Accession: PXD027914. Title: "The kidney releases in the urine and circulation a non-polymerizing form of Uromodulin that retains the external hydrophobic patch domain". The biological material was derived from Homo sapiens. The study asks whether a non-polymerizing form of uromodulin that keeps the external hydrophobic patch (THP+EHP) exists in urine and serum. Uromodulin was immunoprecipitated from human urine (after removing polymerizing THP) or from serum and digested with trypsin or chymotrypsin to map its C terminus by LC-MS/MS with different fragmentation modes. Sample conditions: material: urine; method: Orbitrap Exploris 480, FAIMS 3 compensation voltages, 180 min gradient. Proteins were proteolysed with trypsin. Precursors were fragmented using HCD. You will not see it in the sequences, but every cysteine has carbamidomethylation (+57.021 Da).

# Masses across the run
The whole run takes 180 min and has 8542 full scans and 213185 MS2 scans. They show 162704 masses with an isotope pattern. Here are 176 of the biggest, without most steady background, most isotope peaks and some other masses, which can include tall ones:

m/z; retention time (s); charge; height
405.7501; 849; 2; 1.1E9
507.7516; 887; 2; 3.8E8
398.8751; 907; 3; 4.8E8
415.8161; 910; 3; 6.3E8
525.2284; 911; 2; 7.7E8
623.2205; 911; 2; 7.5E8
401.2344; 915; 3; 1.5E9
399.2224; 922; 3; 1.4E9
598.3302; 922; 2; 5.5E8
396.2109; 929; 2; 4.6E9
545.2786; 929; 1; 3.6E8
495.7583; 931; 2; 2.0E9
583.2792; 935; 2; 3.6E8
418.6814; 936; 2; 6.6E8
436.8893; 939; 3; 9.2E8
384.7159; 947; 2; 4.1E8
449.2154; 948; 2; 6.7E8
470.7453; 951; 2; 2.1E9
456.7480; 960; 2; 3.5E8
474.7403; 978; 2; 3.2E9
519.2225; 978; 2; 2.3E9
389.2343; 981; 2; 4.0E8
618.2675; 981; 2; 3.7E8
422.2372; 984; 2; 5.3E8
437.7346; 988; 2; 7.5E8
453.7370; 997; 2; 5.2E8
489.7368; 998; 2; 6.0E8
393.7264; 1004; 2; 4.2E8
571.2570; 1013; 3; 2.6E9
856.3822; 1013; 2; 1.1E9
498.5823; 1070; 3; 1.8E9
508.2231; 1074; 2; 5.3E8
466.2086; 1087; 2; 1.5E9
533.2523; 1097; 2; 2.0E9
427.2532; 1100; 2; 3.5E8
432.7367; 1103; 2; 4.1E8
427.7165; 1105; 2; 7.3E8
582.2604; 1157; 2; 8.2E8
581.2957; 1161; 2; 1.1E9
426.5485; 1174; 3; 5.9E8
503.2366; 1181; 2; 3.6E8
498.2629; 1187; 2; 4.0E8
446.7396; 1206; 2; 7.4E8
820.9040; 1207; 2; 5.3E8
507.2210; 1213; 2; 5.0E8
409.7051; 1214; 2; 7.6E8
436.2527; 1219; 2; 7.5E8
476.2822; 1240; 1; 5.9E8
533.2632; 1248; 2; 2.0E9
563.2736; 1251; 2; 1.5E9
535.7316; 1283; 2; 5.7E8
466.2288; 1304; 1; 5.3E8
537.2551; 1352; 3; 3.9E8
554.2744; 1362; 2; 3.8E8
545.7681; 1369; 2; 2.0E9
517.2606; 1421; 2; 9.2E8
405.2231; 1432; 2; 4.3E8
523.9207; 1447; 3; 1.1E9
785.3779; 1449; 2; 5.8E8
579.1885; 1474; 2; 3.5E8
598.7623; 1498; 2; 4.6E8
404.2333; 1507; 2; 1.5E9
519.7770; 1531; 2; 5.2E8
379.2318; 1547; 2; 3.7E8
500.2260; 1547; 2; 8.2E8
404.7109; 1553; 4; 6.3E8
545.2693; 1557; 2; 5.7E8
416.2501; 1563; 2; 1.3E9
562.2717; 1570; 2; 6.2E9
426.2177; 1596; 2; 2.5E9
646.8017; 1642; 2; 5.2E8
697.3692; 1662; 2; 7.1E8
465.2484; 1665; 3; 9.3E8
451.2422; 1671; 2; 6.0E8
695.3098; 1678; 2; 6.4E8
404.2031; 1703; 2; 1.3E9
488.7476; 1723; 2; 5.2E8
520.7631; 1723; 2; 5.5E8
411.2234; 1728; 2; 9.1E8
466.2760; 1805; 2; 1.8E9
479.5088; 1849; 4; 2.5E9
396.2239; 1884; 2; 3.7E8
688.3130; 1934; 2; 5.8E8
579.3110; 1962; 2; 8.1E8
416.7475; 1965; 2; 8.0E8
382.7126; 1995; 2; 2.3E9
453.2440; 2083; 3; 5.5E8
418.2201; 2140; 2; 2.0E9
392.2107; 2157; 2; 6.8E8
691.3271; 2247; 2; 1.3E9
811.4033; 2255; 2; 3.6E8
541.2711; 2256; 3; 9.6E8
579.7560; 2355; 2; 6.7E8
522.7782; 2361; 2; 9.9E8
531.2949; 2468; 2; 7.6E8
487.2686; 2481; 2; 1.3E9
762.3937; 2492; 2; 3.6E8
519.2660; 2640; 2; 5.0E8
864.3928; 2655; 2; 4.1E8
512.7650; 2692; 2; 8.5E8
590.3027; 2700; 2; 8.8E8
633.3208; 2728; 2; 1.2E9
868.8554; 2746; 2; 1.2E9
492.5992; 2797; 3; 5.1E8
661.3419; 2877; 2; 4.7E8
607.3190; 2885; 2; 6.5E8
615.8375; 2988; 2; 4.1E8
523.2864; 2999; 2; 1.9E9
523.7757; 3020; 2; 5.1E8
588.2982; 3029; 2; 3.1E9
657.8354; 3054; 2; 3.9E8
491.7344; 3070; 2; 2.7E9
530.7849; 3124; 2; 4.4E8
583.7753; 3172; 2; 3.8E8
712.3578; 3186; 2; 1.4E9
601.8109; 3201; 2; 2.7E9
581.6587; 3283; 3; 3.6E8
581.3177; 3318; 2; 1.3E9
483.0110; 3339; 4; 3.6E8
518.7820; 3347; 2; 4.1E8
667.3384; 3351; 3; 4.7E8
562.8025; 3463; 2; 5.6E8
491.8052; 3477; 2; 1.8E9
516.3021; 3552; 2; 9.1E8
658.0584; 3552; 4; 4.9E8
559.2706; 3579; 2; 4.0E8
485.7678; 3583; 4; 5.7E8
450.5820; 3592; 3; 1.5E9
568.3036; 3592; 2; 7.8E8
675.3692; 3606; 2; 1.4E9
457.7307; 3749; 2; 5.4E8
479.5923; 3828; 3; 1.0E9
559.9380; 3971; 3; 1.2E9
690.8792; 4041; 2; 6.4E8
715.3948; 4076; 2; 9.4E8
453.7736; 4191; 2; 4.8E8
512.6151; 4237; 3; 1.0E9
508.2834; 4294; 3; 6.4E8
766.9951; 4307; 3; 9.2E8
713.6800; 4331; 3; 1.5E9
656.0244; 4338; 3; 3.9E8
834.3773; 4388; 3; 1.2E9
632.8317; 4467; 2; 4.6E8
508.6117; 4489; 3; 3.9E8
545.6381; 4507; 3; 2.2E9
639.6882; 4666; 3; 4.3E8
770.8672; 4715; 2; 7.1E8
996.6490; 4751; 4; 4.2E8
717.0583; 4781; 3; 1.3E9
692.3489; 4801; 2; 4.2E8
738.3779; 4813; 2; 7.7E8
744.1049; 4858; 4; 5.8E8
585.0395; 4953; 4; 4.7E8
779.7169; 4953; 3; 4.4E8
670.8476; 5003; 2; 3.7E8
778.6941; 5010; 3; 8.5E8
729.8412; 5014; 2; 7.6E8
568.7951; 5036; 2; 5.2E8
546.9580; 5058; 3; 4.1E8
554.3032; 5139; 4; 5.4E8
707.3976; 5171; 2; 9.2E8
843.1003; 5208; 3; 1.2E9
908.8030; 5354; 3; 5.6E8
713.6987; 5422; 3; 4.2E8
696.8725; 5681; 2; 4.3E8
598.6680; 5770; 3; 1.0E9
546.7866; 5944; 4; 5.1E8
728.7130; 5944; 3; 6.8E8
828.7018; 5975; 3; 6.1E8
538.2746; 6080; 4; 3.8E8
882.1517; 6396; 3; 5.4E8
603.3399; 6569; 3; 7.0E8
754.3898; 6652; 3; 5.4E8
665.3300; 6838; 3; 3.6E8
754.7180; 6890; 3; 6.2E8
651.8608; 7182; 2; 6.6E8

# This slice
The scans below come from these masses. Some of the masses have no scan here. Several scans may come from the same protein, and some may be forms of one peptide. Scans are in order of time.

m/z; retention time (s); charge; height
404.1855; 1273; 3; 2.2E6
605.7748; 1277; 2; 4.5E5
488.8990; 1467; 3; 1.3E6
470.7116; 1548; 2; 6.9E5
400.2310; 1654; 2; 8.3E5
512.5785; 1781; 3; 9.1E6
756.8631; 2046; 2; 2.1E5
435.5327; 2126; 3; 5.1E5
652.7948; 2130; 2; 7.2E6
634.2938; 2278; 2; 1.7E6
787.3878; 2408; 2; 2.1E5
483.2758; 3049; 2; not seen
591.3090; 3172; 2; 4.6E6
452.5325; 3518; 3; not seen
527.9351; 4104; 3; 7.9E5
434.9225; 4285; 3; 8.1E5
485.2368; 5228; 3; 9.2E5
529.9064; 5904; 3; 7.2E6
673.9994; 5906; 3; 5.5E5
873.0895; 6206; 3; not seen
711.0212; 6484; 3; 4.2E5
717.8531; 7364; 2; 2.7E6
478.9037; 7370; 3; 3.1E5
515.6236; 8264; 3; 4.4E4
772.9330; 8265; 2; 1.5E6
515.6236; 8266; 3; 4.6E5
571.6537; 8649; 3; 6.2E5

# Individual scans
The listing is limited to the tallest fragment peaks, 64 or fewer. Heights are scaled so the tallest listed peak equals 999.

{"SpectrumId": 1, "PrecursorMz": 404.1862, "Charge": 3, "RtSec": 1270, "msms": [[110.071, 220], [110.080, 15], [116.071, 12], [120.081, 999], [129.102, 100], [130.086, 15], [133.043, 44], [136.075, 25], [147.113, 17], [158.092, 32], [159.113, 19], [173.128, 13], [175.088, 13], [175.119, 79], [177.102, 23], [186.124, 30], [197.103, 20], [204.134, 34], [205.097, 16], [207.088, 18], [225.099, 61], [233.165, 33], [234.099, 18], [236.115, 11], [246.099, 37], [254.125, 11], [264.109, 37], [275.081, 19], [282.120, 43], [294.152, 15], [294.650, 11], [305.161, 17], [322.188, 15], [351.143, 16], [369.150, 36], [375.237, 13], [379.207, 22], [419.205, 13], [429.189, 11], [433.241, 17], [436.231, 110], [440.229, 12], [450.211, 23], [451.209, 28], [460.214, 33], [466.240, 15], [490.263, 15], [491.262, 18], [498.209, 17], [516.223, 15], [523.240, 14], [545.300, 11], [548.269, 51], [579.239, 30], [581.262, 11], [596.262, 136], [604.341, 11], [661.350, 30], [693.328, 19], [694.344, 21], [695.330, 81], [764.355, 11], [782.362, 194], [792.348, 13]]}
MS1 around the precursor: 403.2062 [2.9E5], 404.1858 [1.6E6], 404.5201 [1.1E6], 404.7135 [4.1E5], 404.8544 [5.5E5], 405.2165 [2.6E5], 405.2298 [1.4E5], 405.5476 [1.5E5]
Possible identities: {"FGSHSVCGGFR": 0.99}
Annotated peaks: immonium H 110.071, immonium F 120.081, immonium C(cam) 133.043, y1-17 158.092, y1 175.119, a2 177.102, internal SH-28 197.103, b2 205.097, internal SH-18 207.088, internal SH 225.099, internal GSH-18 264.109, internal CGG 275.081, internal GSH 282.120, y2-17 305.161, y2 322.188, internal GSHS 369.150, y3 379.207, y4-17 419.205, b4 429.189, y4 436.231, y8-18^2+ 451.209, y8^2+ 460.214, b5-18 498.209, b5 516.223, y10-18^2+ 523.240, y5-17 579.239, y5 596.262, y6 695.330, y7-18 764.355, y7 782.362

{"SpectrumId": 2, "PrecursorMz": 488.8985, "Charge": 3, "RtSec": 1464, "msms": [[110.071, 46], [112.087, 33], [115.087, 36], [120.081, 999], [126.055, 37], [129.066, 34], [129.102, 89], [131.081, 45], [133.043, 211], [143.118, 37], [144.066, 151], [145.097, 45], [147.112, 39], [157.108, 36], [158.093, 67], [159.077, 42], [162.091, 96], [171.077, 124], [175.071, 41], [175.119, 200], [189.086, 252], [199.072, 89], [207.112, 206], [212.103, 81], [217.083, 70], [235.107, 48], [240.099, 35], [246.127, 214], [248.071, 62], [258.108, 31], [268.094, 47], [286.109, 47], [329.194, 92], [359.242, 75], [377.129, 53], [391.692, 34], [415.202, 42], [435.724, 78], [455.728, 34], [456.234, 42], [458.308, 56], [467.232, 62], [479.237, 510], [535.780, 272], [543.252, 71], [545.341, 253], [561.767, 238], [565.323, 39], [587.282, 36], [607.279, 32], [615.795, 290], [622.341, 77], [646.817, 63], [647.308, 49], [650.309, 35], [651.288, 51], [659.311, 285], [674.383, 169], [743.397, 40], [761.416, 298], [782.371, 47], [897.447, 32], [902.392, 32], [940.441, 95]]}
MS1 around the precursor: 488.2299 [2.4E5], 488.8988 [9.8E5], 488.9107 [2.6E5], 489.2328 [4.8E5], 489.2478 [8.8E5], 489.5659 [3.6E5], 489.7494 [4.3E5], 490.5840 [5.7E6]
Possible identities: {"FSCISACGPRPGR": 0.99}
Annotated peaks: immonium R-17 112.087, immonium F 120.081, internal SA-28 131.081, immonium C(cam) 133.043, y1-18 157.108, y1-17 158.093, internal SA 159.077, y1 175.119, a2 207.112, b2 235.107, internal SC 248.071, y3 329.194, b3-18 377.129, y7-17^2+ 391.692, y8^2+ 435.724, y9^2+ 479.237, y10^2+ 535.780, y5-17 565.323, y11-17^2+ 607.279, y11^2+ 615.795, y6-17 622.341, y12-18^2+ 650.309, y12^2+ 659.311, y7-17 782.371, y9-17 940.441

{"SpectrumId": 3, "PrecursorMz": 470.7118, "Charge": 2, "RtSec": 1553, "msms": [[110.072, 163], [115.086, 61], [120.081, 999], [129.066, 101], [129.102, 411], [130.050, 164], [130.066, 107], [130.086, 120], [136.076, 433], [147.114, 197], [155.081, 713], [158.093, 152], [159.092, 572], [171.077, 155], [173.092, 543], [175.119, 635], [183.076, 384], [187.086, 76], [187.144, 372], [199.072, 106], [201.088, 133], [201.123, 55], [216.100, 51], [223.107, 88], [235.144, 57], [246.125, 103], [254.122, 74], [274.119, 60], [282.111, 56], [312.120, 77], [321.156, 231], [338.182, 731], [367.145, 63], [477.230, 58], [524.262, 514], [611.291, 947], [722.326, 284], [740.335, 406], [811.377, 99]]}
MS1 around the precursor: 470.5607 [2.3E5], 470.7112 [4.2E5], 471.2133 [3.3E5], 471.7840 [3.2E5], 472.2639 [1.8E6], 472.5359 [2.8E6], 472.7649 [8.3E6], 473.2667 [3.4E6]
Possible identities: {"EAESWYR": 0.99}
Annotated peaks: immonium Y 136.076, y1-17 158.093, immonium W 159.092, a2 173.092, y1 175.119, b2-18 183.076, b2 201.088, internal SW-28 246.125, internal SW 274.119, b3-18 312.120, y2-17 321.156, y2 338.182, y3 524.262, y4 611.291, y5-18 722.326, y5 740.335, y6 811.377

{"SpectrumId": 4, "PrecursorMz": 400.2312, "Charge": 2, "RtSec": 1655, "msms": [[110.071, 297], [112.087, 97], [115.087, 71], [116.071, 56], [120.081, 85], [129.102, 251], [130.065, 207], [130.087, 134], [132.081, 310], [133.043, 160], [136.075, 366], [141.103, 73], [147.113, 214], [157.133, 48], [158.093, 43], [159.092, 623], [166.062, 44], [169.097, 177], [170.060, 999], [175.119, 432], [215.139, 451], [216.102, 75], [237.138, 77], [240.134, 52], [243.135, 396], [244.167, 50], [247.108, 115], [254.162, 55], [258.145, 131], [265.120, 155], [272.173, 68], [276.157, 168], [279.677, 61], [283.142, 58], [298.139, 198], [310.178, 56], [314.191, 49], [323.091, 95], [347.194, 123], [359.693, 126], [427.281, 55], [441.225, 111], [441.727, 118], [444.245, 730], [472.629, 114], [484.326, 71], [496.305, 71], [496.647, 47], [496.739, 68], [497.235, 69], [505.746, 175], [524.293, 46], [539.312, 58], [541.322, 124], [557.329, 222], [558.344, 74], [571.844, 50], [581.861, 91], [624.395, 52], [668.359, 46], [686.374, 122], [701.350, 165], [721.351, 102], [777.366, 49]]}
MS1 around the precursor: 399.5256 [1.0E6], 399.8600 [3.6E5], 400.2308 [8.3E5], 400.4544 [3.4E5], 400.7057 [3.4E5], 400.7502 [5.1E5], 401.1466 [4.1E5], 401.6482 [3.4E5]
Possible identities: {"IEIPAEK": 0.99}
Annotated peaks: y1-18 129.102, y1-17 130.087, y1 147.113, a2 215.139, b2 243.135, y2-18 258.145, y2 276.157, internal PAE 298.139, y3 347.194, y4 444.245, y5-18 539.312, y5 557.329, y6-18 668.359, y6 686.374

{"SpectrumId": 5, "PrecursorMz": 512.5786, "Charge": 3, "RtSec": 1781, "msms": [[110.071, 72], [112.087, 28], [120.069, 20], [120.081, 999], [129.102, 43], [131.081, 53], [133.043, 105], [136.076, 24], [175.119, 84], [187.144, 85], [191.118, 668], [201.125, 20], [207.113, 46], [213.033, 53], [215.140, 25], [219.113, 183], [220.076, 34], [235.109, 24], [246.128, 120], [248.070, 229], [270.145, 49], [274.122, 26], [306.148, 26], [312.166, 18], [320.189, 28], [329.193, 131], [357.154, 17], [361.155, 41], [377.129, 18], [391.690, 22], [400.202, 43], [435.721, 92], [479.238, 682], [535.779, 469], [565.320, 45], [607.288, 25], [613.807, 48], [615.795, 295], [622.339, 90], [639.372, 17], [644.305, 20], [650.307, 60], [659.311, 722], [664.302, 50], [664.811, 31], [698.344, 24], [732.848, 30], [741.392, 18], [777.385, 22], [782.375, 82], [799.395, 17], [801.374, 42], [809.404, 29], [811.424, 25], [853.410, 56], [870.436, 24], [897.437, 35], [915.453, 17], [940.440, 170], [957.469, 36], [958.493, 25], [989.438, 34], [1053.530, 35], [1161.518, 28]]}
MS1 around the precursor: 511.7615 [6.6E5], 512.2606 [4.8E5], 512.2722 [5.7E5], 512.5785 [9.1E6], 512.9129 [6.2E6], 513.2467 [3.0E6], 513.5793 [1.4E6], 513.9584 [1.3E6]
Compared with scan 2, the neutral mass is about 71.04 Da heavier. The peaks in common include scan 2's y1, y3, y8^2+, y9^2+, y10^2+, y11^2+ and y12^2+. Moved by the same mass: that scan's b2 to 306.148 (b3 here).
Possible identities: {"AFSCISACGPRPGR": 0.99}
Annotated peaks: immonium R-17 112.087, immonium F 120.081, immonium C(cam) 133.043, y1 175.119, a2 191.118, internal IS 201.125, internal FS-28 207.113, b2 219.113, internal SC-28 220.076, internal FS 235.109, internal CI-28 246.128, internal SC 248.070, internal CI 274.122, b3 306.148, y3-17 312.166, y6^2+ 320.189, y3 329.193, internal SCI 361.155, y7-17^2+ 391.690, y7^2+ 400.202, y8^2+ 435.721, y9^2+ 479.238, y10^2+ 535.779, y5-17 565.320, y11^2+ 615.795, y6-17 622.339, y6 639.372, y12-18^2+ 650.307, y12^2+ 659.311, y13^2+ 732.848, y7-17 782.375, y7 799.395, y8-17 853.410, y8 870.436, y9-17 940.440, y9 957.469, y10-17 1053.530

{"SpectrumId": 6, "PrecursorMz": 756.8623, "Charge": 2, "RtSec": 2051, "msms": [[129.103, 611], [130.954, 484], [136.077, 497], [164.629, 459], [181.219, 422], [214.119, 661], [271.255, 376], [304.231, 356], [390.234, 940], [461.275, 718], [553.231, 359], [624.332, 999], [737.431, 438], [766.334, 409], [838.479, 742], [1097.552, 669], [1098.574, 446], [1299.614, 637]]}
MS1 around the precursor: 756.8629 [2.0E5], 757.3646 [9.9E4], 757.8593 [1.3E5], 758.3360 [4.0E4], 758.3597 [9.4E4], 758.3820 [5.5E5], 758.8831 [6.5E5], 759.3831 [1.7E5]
Possible identities: {"NVIELCCPPDPAK": 0.60}
Annotated peaks: y1-18 129.103, b2 214.119, y6 624.332, y11 1299.614

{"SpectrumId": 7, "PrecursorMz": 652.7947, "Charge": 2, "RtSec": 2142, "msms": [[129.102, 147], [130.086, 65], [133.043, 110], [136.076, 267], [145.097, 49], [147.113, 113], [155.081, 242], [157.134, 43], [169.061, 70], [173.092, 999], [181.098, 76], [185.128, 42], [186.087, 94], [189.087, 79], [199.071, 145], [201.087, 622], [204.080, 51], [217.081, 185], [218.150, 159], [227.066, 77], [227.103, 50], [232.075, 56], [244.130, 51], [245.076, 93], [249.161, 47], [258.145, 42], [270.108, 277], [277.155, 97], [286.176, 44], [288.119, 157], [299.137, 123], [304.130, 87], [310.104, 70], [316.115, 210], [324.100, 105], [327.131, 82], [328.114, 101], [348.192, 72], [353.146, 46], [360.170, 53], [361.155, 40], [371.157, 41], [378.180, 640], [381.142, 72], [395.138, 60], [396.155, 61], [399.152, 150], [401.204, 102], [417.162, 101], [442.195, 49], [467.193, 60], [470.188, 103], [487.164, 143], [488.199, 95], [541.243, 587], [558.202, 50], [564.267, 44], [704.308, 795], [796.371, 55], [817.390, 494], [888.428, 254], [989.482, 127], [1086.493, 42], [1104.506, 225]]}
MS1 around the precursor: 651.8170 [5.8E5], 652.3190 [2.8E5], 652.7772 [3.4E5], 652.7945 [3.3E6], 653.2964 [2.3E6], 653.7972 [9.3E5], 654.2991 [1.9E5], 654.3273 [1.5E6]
Possible identities: {"AEDTALYYCAK": 0.99}
Annotated peaks: y1-18 129.102, y1-17 130.086, immonium C(cam) 133.043, immonium Y 136.076, y1 147.113, internal AL-28 157.134, a2 173.092, internal AL 185.128, internal DT-28 189.087, internal DT-18 199.071, b2 201.087, internal CA-28 204.080, internal DT 217.081, y2 218.150, internal ED-18 227.066, internal CA 232.075, internal ED 245.076, internal LY-28 249.161, internal LY 277.155, internal TAL 286.176, a3 288.119, internal YY-28 299.137, b3 316.115, internal YC 324.100, internal YY 327.131, internal ALY 348.192, y3-18 360.170, y3-17 361.155, y3 378.180, internal YCA 395.138, b4-18 399.152, internal DTAL 401.204, b4 417.162, b5-18 470.188, internal YYC 487.164, b5 488.199, y4 541.243, internal YYCA 558.202, y5 704.308, y6 817.390, y7 888.428, y8 989.482, y9-18 1086.493, y9 1104.506

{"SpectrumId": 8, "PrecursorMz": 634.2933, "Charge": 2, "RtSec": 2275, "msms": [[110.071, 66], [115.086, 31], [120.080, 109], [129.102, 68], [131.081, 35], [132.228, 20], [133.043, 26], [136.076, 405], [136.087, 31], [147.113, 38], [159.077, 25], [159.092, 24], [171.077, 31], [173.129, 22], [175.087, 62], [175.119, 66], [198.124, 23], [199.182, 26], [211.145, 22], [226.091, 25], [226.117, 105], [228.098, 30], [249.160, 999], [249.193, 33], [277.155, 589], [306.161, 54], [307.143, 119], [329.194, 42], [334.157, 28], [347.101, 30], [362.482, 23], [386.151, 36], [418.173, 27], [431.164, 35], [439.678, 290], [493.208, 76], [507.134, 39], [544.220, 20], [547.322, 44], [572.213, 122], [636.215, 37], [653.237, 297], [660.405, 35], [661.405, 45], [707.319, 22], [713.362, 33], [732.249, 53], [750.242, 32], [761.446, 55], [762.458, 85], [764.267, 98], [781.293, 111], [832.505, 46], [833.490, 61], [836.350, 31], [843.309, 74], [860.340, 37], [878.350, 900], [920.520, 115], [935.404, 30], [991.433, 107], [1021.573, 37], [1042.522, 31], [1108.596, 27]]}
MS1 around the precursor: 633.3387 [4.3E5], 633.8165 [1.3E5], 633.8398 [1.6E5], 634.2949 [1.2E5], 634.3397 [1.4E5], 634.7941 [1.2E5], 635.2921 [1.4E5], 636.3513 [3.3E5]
Possible identities: {"LYIPQCGECK": 0.99}
Annotated peaks: y1-18 129.102, immonium C(cam) 133.043, immonium Y 136.076, y1 147.113, internal PQ-28 198.124, internal IP 211.145, internal PQ 226.117, a2 249.160, b2 277.155, y2 307.143, internal CGE 347.101, internal PQC 386.151, y3-18 418.173, y7-17^2+ 431.164, y7^2+ 439.678, y4 493.208, internal CGEC 507.134, internal PQCGE 572.213, y5-17 636.215, y5 653.237, y6-17 764.267, y6 781.293, y7-18 860.340, y7 878.350, y8 991.433

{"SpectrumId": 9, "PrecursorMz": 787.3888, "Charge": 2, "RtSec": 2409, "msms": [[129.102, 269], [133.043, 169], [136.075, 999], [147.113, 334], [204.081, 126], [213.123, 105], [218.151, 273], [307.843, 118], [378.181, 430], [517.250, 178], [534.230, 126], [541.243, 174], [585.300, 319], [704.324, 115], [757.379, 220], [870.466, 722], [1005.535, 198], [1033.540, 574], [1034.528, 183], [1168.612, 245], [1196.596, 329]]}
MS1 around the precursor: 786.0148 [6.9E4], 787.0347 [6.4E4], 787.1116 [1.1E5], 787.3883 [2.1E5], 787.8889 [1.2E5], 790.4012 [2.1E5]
Relative to scan 7, the neutral mass is about 269.19 Da heavier. The peaks in common include that scan's y1, y2, y3 and y4. Moved by the same mass: scan 7's b3 to 585.300 (b5 here), b5 to 757.379 (b7 here).
Possible identities: {"LRAEDTALYYCAK": 0.99}
Annotated peaks: y1-18 129.102, immonium C(cam) 133.043, immonium Y 136.075, y1 147.113, y2 218.151, y3 378.181, y4 541.243, b5 585.300, b7 757.379, b8 870.466, a9 1005.535, b9 1033.540, b10 1196.596

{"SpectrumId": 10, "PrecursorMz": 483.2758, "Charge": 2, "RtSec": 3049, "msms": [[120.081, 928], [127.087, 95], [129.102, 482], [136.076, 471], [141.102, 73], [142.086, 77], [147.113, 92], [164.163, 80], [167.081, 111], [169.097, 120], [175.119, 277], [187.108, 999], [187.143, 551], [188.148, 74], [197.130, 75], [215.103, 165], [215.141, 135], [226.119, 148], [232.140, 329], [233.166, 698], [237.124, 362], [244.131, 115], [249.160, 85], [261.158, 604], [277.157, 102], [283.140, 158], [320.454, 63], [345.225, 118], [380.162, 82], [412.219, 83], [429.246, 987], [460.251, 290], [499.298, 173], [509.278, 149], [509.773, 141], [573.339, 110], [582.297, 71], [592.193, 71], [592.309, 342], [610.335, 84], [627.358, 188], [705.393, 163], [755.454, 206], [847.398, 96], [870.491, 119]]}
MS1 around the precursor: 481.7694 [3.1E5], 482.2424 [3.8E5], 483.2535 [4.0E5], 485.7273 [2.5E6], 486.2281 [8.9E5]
Possible identities: {"IFLYPANK": 0.99}
Annotated peaks: immonium F 120.081, y1-18 129.102, immonium Y 136.076, internal PA-28 141.102, y1 147.113, internal PA 169.097, a2 233.166, y2-17 244.131, internal LY-28 249.160, b2 261.158, internal LY 277.157, internal PAN 283.140, y4-17 412.219, y4 429.246, y5 592.309, b6 705.393

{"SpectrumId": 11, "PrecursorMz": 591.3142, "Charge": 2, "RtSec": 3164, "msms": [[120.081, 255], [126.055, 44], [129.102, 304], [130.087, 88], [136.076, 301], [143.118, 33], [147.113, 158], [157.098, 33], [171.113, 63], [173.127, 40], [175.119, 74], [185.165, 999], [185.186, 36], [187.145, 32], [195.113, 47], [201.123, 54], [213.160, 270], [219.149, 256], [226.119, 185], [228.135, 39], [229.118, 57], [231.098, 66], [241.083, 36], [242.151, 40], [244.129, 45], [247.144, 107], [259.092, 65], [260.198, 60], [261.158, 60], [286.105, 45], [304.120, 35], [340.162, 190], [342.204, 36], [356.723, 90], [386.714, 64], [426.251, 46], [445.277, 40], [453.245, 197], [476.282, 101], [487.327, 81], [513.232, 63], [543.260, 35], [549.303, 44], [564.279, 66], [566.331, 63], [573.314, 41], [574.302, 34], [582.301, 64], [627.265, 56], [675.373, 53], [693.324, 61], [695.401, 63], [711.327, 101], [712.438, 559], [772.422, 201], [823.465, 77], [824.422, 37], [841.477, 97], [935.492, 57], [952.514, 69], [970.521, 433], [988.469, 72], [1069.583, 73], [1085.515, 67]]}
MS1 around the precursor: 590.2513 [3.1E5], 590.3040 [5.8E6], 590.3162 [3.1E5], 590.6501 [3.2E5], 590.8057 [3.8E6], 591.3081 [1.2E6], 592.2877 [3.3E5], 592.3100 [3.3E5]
Possible identities: {"VFYPTENALK": 0.99}
Annotated peaks: immonium F 120.081, y1-18 129.102, y1-17 130.087, immonium Y 136.076, y1 147.113, a2 219.149, b2 247.144, y2 260.198, y7^2+ 386.714, y4 445.277, internal PTENA 513.232, y6 675.373, y7 772.422, y8 935.492

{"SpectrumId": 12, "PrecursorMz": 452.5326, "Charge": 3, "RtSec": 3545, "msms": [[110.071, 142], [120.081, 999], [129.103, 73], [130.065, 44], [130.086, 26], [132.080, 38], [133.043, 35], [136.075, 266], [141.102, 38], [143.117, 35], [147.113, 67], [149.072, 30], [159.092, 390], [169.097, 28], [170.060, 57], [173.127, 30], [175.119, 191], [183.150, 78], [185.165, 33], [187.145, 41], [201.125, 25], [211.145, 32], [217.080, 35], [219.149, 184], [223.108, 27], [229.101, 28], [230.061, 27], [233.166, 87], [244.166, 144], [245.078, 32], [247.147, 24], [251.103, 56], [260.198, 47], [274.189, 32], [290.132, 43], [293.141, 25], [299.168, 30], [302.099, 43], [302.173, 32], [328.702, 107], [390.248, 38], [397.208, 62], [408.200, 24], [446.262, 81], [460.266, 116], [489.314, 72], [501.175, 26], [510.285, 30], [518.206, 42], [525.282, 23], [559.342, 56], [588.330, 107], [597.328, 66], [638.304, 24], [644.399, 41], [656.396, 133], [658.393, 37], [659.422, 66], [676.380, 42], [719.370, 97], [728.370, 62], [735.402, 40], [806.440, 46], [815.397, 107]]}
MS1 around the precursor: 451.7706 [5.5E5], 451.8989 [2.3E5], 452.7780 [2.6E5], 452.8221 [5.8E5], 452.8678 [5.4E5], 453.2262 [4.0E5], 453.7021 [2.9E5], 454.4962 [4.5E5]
Possible identities: {"FDDYAM(ox)HWVR": 0.55}
Annotated peaks: immonium H 110.071, immonium F 120.081, immonium Y 136.075, immonium W 159.092, y1 175.119, y2 274.189, y4^2+ 299.168, y6^2+ 408.200, y3 460.266, y4 597.328, y6 815.397

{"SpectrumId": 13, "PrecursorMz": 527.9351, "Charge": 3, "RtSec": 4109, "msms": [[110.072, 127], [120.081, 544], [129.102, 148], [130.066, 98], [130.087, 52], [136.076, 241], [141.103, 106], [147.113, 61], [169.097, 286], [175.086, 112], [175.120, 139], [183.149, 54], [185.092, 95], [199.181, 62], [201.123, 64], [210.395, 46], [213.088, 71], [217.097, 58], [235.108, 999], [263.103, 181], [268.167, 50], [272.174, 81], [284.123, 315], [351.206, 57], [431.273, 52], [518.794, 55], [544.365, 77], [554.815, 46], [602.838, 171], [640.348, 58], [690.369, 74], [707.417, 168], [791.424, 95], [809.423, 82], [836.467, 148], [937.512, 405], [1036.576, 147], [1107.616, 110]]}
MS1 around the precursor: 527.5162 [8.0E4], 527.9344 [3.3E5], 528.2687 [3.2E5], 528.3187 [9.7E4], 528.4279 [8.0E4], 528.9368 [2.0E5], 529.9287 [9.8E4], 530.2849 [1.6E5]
Possible identities: {"DFDPAVTEYIQRK": 0.99}
Annotated peaks: immonium F 120.081, y1-18 129.102, y1-17 130.087, immonium Y 136.076, internal PA-28 141.103, y1 147.113, internal PA 169.097, internal DP-28 185.092, internal VT 201.123, internal DP 213.088, a2 235.108, b2 263.103, internal PAV 268.167, internal DPA 284.123, y3 431.273, y8^2+ 518.794, y10^2+ 602.838, y5 707.417, y6 836.467, y7 937.512, y8 1036.576, y9 1107.616

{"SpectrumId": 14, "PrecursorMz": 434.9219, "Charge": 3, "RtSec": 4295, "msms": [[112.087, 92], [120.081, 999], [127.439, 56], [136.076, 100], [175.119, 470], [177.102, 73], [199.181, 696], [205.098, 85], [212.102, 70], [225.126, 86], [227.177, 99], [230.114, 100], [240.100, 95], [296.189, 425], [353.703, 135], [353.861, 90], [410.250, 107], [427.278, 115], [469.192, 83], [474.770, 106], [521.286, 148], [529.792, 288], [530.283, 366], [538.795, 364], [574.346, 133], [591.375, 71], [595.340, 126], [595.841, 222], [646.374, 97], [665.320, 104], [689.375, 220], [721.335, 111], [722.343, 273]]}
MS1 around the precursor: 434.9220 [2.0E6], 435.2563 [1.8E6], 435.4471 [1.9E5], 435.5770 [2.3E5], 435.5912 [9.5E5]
Possible identities: {"LIQEIDFLRR": 0.99}
Annotated peaks: immonium R-17 112.087, immonium F 120.081, y1 175.119, a2 199.181, b2 227.177, y4^2+ 296.189, y5^2+ 353.703, y6^2+ 410.250, y3-17 427.278, y7^2+ 474.770, y8-18^2+ 529.792, y8-17^2+ 530.283, y8^2+ 538.795, y4-17 574.346, y4 591.375, y9^2+ 595.340, y5-17 689.375

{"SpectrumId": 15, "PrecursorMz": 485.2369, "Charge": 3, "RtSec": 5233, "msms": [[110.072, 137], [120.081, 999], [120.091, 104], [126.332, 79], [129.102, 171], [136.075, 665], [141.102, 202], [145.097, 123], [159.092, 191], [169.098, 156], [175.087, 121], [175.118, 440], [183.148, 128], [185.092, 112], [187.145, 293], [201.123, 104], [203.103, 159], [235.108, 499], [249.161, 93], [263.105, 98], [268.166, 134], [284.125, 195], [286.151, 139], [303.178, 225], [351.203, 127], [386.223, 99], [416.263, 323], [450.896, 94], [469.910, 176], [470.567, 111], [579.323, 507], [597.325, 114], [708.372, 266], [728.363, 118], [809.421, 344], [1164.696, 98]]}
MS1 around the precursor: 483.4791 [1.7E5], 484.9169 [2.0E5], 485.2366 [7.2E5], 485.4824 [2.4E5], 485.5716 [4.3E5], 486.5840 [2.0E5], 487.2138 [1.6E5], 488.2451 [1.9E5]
Relative to scan 13, this peptide measures about 128.09 Da lighter. The peaks in common include that scan's b2. Moved by the same mass: scan 13's y3 to 303.178 (y2 here), y5 to 579.323 (y4 here), y6 to 708.372 (y5 here), y7 to 809.421 (y6 here).
Possible identities: {"DFDPAVTEYIQR": 0.99}
Annotated peaks: immonium F 120.081, immonium Y 136.075, internal PA-28 141.102, internal PA 169.098, y1 175.118, internal VT 201.123, a2 235.108, b2 263.105, internal PAV 268.166, internal DPA 284.125, y2-17 286.151, y2 303.178, y3 416.263, y4 579.323, y5 708.372, y6 809.421

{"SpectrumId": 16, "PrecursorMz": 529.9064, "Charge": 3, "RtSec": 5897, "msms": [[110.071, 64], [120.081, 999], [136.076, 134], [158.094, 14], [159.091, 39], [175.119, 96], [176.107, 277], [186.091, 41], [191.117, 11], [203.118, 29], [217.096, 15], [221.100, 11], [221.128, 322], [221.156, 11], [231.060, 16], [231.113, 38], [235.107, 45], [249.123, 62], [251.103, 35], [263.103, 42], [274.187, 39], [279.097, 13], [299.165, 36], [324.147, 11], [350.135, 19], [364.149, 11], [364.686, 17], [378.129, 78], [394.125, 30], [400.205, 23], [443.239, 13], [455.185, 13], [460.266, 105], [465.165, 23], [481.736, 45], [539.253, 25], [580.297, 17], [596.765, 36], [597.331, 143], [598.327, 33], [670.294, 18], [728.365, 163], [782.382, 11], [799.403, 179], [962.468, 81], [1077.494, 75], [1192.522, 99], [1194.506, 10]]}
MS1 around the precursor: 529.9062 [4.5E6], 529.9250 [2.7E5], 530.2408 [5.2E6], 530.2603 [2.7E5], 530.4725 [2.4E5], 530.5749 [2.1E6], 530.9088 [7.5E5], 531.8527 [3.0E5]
Possible identities: {"FTFDDYAMHWVR": 0.99}
Annotated peaks: immonium H 110.071, immonium F 120.081, immonium Y 136.076, y1-17 158.094, immonium W 159.091, y1 175.119, a2 221.128, internal DD 231.060, b2-18 231.113, internal YA 235.107, b2 249.123, internal DY-28 251.103, internal FD 263.103, y2 274.187, internal DY 279.097, y4^2+ 299.165, internal HW 324.147, internal DYA 350.135, internal TFD 364.149, y5^2+ 364.686, internal FDD 378.129, internal DDY 394.125, y6^2+ 400.205, y3-17 443.239, internal MHW 455.185, y3 460.266, internal DDYA 465.165, y7^2+ 481.736, y8^2+ 539.253, y4-17 580.297, y9^2+ 596.765, y4 597.331, y10^2+ 670.294, y5 728.365, y6-17 782.382, y6 799.403, y7 962.468, y8 1077.494, y9 1192.522

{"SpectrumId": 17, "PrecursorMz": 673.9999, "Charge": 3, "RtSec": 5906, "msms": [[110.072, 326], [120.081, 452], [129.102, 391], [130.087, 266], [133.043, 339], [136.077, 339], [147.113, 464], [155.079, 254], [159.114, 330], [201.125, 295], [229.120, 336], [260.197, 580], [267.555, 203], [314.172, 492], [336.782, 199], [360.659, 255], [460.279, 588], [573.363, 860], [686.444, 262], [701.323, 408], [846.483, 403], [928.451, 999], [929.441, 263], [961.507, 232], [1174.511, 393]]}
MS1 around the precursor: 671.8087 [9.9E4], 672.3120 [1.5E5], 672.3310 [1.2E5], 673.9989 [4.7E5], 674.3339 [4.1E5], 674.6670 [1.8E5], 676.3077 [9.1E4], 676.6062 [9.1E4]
Possible identities: {"LDNSRDLNMDCIIAEIK": 0.99}
Annotated peaks: y1-18 129.102, y1-17 130.087, immonium C(cam) 133.043, y1 147.113, a2 201.125, b2 229.120, y2 260.197, internal IAE 314.172, y4 460.279, y5 573.363, y6 686.444, b6 701.323, y7 846.483, b8 928.451, y8 961.507, b10 1174.511

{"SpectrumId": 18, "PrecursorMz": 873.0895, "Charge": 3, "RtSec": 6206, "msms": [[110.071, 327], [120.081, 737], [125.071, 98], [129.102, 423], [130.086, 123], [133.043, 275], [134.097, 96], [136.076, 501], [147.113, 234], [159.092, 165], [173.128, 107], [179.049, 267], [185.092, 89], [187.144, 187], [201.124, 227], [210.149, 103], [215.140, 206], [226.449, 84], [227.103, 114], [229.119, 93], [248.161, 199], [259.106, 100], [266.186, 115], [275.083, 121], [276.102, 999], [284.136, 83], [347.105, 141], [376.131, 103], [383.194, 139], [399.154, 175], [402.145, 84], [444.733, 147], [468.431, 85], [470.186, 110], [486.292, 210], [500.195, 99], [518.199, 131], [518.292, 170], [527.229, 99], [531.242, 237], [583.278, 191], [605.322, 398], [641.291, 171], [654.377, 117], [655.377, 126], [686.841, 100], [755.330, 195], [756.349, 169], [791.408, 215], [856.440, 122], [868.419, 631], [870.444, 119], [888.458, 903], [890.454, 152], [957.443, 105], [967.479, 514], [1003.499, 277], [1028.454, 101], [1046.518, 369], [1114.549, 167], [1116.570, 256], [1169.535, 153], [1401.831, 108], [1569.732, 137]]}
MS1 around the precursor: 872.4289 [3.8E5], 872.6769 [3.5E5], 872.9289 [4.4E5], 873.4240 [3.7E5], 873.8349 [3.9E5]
Possible identities: {"N(deam)ISSHTNIVFSNGELDPWSGGGVTK": 0.98}
Annotated peaks: immonium H 110.071, immonium F 120.081, y1-18 129.102, y1-17 130.086, y1 147.113, immonium W 159.092, a2 201.124, b2 229.119, y2 248.161, internal SNG 259.106, y9^2+ 444.733, y6 518.292, y7 605.322, b6 641.291, b7 755.330, y8 791.408, b8 868.419, y9-18 870.444, y9 888.458, b9 967.479, b10 1114.549, y11 1116.570

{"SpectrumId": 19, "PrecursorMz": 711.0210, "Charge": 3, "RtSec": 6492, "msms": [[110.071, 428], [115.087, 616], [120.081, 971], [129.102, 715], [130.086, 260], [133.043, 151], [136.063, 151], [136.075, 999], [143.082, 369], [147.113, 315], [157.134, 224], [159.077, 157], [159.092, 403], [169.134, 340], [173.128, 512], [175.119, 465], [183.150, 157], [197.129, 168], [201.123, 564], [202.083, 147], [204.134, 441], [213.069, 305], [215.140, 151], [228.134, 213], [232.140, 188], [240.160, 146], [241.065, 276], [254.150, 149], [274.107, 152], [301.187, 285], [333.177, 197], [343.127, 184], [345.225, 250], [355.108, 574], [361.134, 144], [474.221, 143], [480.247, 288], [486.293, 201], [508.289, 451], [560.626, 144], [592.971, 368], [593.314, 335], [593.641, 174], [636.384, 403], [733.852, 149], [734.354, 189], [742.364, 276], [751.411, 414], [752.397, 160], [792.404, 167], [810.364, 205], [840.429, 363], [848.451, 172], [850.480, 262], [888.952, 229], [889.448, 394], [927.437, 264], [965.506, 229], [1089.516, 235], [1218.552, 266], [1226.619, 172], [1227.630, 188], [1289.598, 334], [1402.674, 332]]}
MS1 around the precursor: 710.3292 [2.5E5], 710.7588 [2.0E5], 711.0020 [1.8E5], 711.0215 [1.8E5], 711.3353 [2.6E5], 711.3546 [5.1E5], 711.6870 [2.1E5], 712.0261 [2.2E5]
Possible identities: {"AALSN(deam)ASLLAEACHQIFEGK": 0.90}
Annotated peaks: immonium H 110.071, a2 115.087, immonium F 120.081, y1-18 129.102, y1-17 130.086, immonium C(cam) 133.043, b2 143.082, y1 147.113, y2 204.134, y3 333.177, internal SN(deam)AS 361.134, y4 480.247, y7-18 840.429, y9 1089.516, y10 1218.552, y11 1289.598, y12 1402.674

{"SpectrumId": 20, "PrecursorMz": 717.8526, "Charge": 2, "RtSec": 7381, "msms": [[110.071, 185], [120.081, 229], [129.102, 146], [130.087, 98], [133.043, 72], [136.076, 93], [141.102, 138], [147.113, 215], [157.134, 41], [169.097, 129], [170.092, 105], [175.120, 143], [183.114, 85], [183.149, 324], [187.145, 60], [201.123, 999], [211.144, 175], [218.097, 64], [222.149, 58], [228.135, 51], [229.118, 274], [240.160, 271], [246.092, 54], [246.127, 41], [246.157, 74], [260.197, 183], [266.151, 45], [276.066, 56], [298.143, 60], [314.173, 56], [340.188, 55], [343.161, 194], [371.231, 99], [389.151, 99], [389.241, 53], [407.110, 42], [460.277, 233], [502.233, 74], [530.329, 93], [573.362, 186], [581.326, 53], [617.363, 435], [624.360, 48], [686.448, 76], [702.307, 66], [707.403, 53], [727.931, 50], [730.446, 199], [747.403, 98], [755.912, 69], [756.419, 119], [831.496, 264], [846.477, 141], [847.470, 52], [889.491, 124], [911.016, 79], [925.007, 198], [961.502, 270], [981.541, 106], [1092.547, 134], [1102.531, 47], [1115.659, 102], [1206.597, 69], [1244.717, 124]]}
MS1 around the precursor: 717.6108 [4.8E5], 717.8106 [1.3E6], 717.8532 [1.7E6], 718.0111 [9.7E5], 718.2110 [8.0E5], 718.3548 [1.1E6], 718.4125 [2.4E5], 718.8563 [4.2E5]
Against scan 17, the neutral mass is about 585.29 Da lighter. Recurring here: scan 17's y1, y2, y4, y5, y6, y7 and y8. Moved by the same mass: scan 17's b8 to 343.161 (b3 here).
Possible identities: {"DLNMDCIIAEIK": 0.99}
Annotated peaks: y1-18 129.102, y1-17 130.087, immonium C(cam) 133.043, y1 147.113, a2 201.123, b2 229.118, y2 260.197, internal IAE 314.173, b3 343.161, y3-18 371.231, internal DCI 389.151, y3 389.241, y4 460.277, internal DCII 502.233, y5 573.362, y6 686.448, y7 846.477, y8 961.502, y9 1092.547, y10 1206.597

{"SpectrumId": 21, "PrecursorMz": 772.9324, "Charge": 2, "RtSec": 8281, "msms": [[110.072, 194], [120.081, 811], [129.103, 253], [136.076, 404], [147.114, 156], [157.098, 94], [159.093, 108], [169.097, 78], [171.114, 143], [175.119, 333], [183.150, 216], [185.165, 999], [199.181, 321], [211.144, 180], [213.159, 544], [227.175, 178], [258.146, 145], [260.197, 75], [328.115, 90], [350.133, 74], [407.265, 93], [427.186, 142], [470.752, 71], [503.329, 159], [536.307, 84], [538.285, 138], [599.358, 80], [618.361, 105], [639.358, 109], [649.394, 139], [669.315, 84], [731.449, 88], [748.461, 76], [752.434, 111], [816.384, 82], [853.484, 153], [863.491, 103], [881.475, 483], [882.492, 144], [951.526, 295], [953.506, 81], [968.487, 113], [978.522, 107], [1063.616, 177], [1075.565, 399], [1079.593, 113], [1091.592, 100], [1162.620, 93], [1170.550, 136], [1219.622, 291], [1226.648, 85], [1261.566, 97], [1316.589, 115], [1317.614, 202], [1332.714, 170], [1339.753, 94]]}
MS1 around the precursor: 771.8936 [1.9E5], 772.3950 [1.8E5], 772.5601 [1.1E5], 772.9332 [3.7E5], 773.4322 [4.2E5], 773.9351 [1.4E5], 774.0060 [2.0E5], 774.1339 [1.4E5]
Possible identities: {"VILGSPDDVLEFLK": 0.99}
Annotated peaks: immonium F 120.081, y1-18 129.103, y1 147.114, internal LG 171.114, a2 185.165, internal IL-28 199.181, b2 213.159, internal IL 227.175, internal LGS 258.146, y2 260.197, internal PDD 328.115, y3 407.265, internal PDDV 427.186, y4 536.307, y9^2+ 538.285, y5 649.394, y6 748.461, y7 863.491, y8 978.522, y9 1075.565, y10 1162.620, y11 1219.622, y12 1332.714

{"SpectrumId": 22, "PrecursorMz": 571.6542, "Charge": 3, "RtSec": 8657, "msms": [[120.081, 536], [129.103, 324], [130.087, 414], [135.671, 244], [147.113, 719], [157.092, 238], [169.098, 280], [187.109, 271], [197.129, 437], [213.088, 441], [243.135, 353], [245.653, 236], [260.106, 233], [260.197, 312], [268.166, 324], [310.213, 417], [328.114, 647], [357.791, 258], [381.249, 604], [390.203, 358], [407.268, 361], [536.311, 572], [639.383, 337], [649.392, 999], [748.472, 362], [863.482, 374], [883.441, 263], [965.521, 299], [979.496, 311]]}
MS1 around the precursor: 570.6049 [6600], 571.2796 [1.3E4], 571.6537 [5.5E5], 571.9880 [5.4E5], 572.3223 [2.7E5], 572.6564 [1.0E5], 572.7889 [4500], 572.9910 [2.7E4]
Relative to scan 21, the neutral mass is about 168.09 Da heavier. The peaks in common include that scan's y1, y2, y3, y4, y5, y6 and y7. Moved by the same mass: that scan's b2 to 381.249 (b4 here).
Possible identities: {"APVILGSPDDVLEFLK": 0.99}
Annotated peaks: immonium F 120.081, y1-18 129.103, y1-17 130.087, y1 147.113, b2 169.098, internal PV 197.129, internal PD 213.088, internal LE 243.135, y2 260.197, b3 268.166, internal PVI 310.213, internal PDD 328.114, b4 381.249, internal LEF 390.203, y3 407.268, y4 536.311, y5 649.392, y6 748.472, y7 863.482

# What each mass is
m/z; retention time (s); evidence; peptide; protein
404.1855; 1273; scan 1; FGSHSVCGGFR; KRT86 (or a close relative), a contaminant
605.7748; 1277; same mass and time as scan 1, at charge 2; FGSHSVCGGFR; KRT86 (or a close relative), a contaminant
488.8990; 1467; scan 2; FSCISACGPRPGR; KRT86 (or a close relative), a contaminant
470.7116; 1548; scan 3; EAESWYR; KRT86 (or a close relative), a contaminant
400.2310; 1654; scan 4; IEIPAEK; PKM (or a close relative)
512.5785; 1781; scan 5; AFSCISACGPRPGR; KRT86 (or a close relative), a contaminant
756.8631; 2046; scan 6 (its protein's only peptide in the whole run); NVIELCCPPDPAK (uncertain); TRMT2B, if the peptide is right (rests on one peptide)
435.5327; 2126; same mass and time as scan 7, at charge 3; AEDTALYYCAK; IGHV3-43D (or a close relative)
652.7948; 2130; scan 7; AEDTALYYCAK; IGHV3-43D (or a close relative)
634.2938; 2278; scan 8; LYIPQCGECK; ADH5
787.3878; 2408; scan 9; LRAEDTALYYCAK; IGHV3-43D (or a close relative)
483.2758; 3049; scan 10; IFLYPANK; FBP1
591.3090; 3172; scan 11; VFYPTENALK; GCNT2
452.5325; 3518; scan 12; FDDYAM(ox)HWVR (uncertain); IGHV3-43D (or a close relative), if the peptide is right
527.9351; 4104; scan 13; DFDPAVTEYIQRK; FBP1
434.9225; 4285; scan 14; LIQEIDFLRR; KRT86 (or a close relative), a contaminant
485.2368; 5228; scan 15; DFDPAVTEYIQR; FBP1
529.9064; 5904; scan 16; FTFDDYAMHWVR; IGHV3-43D (or a close relative)
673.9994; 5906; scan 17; LDNSRDLNMDCIIAEIK; KRT86 (or a close relative), a contaminant
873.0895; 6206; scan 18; N(deam)ISSHTNIVFSNGELDPWSGGGVTK; PRCP
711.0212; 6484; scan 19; AALSN(deam)ASLLAEACHQIFEGK; GCNT2
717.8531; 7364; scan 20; DLNMDCIIAEIK; KRT86 (or a close relative), a contaminant
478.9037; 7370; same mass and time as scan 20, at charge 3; DLNMDCIIAEIK; KRT86 (or a close relative), a contaminant
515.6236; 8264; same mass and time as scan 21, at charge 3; VILGSPDDVLEFLK; FBP1
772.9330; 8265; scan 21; VILGSPDDVLEFLK; FBP1
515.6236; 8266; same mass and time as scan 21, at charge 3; VILGSPDDVLEFLK; FBP1
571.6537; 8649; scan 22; APVILGSPDDVLEFLK; FBP1

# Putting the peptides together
- Scans 1, 2, 3, 5, 14, 17 and 20: 7 peptides of Keratin, type II cuticular Hb6 (KRT86, O43790), a common contaminant. These scans cover residues 11-24, 45-55, 232-241, 263-279 and 292-298 of its 486 residues. Each could also come from a close relative.
- Scans 7, 9 and 16: 3 peptides of Immunoglobulin heavy variable 3-43D (IGHV3-43D, P0DP04). These scans cover residues 46-57 and 105-117 of its 118 residues. Each could also come from a close relative. Scan 12 may belong here too.
- Scans 10, 13, 15, 21 and 22: 5 peptides of Fructose-1,6-bisphosphatase 1 (FBP1, P09467). These scans cover residues 219-231, 262-269 and 315-330 of its 338 residues.
- Scans 11 and 19: 2 peptides of N-acetyllactosaminide beta-1,6-N-acetylglucosaminyl-transferase (GCNT2, Q8N0V5). These scans cover residues 37-66 of its 402 residues.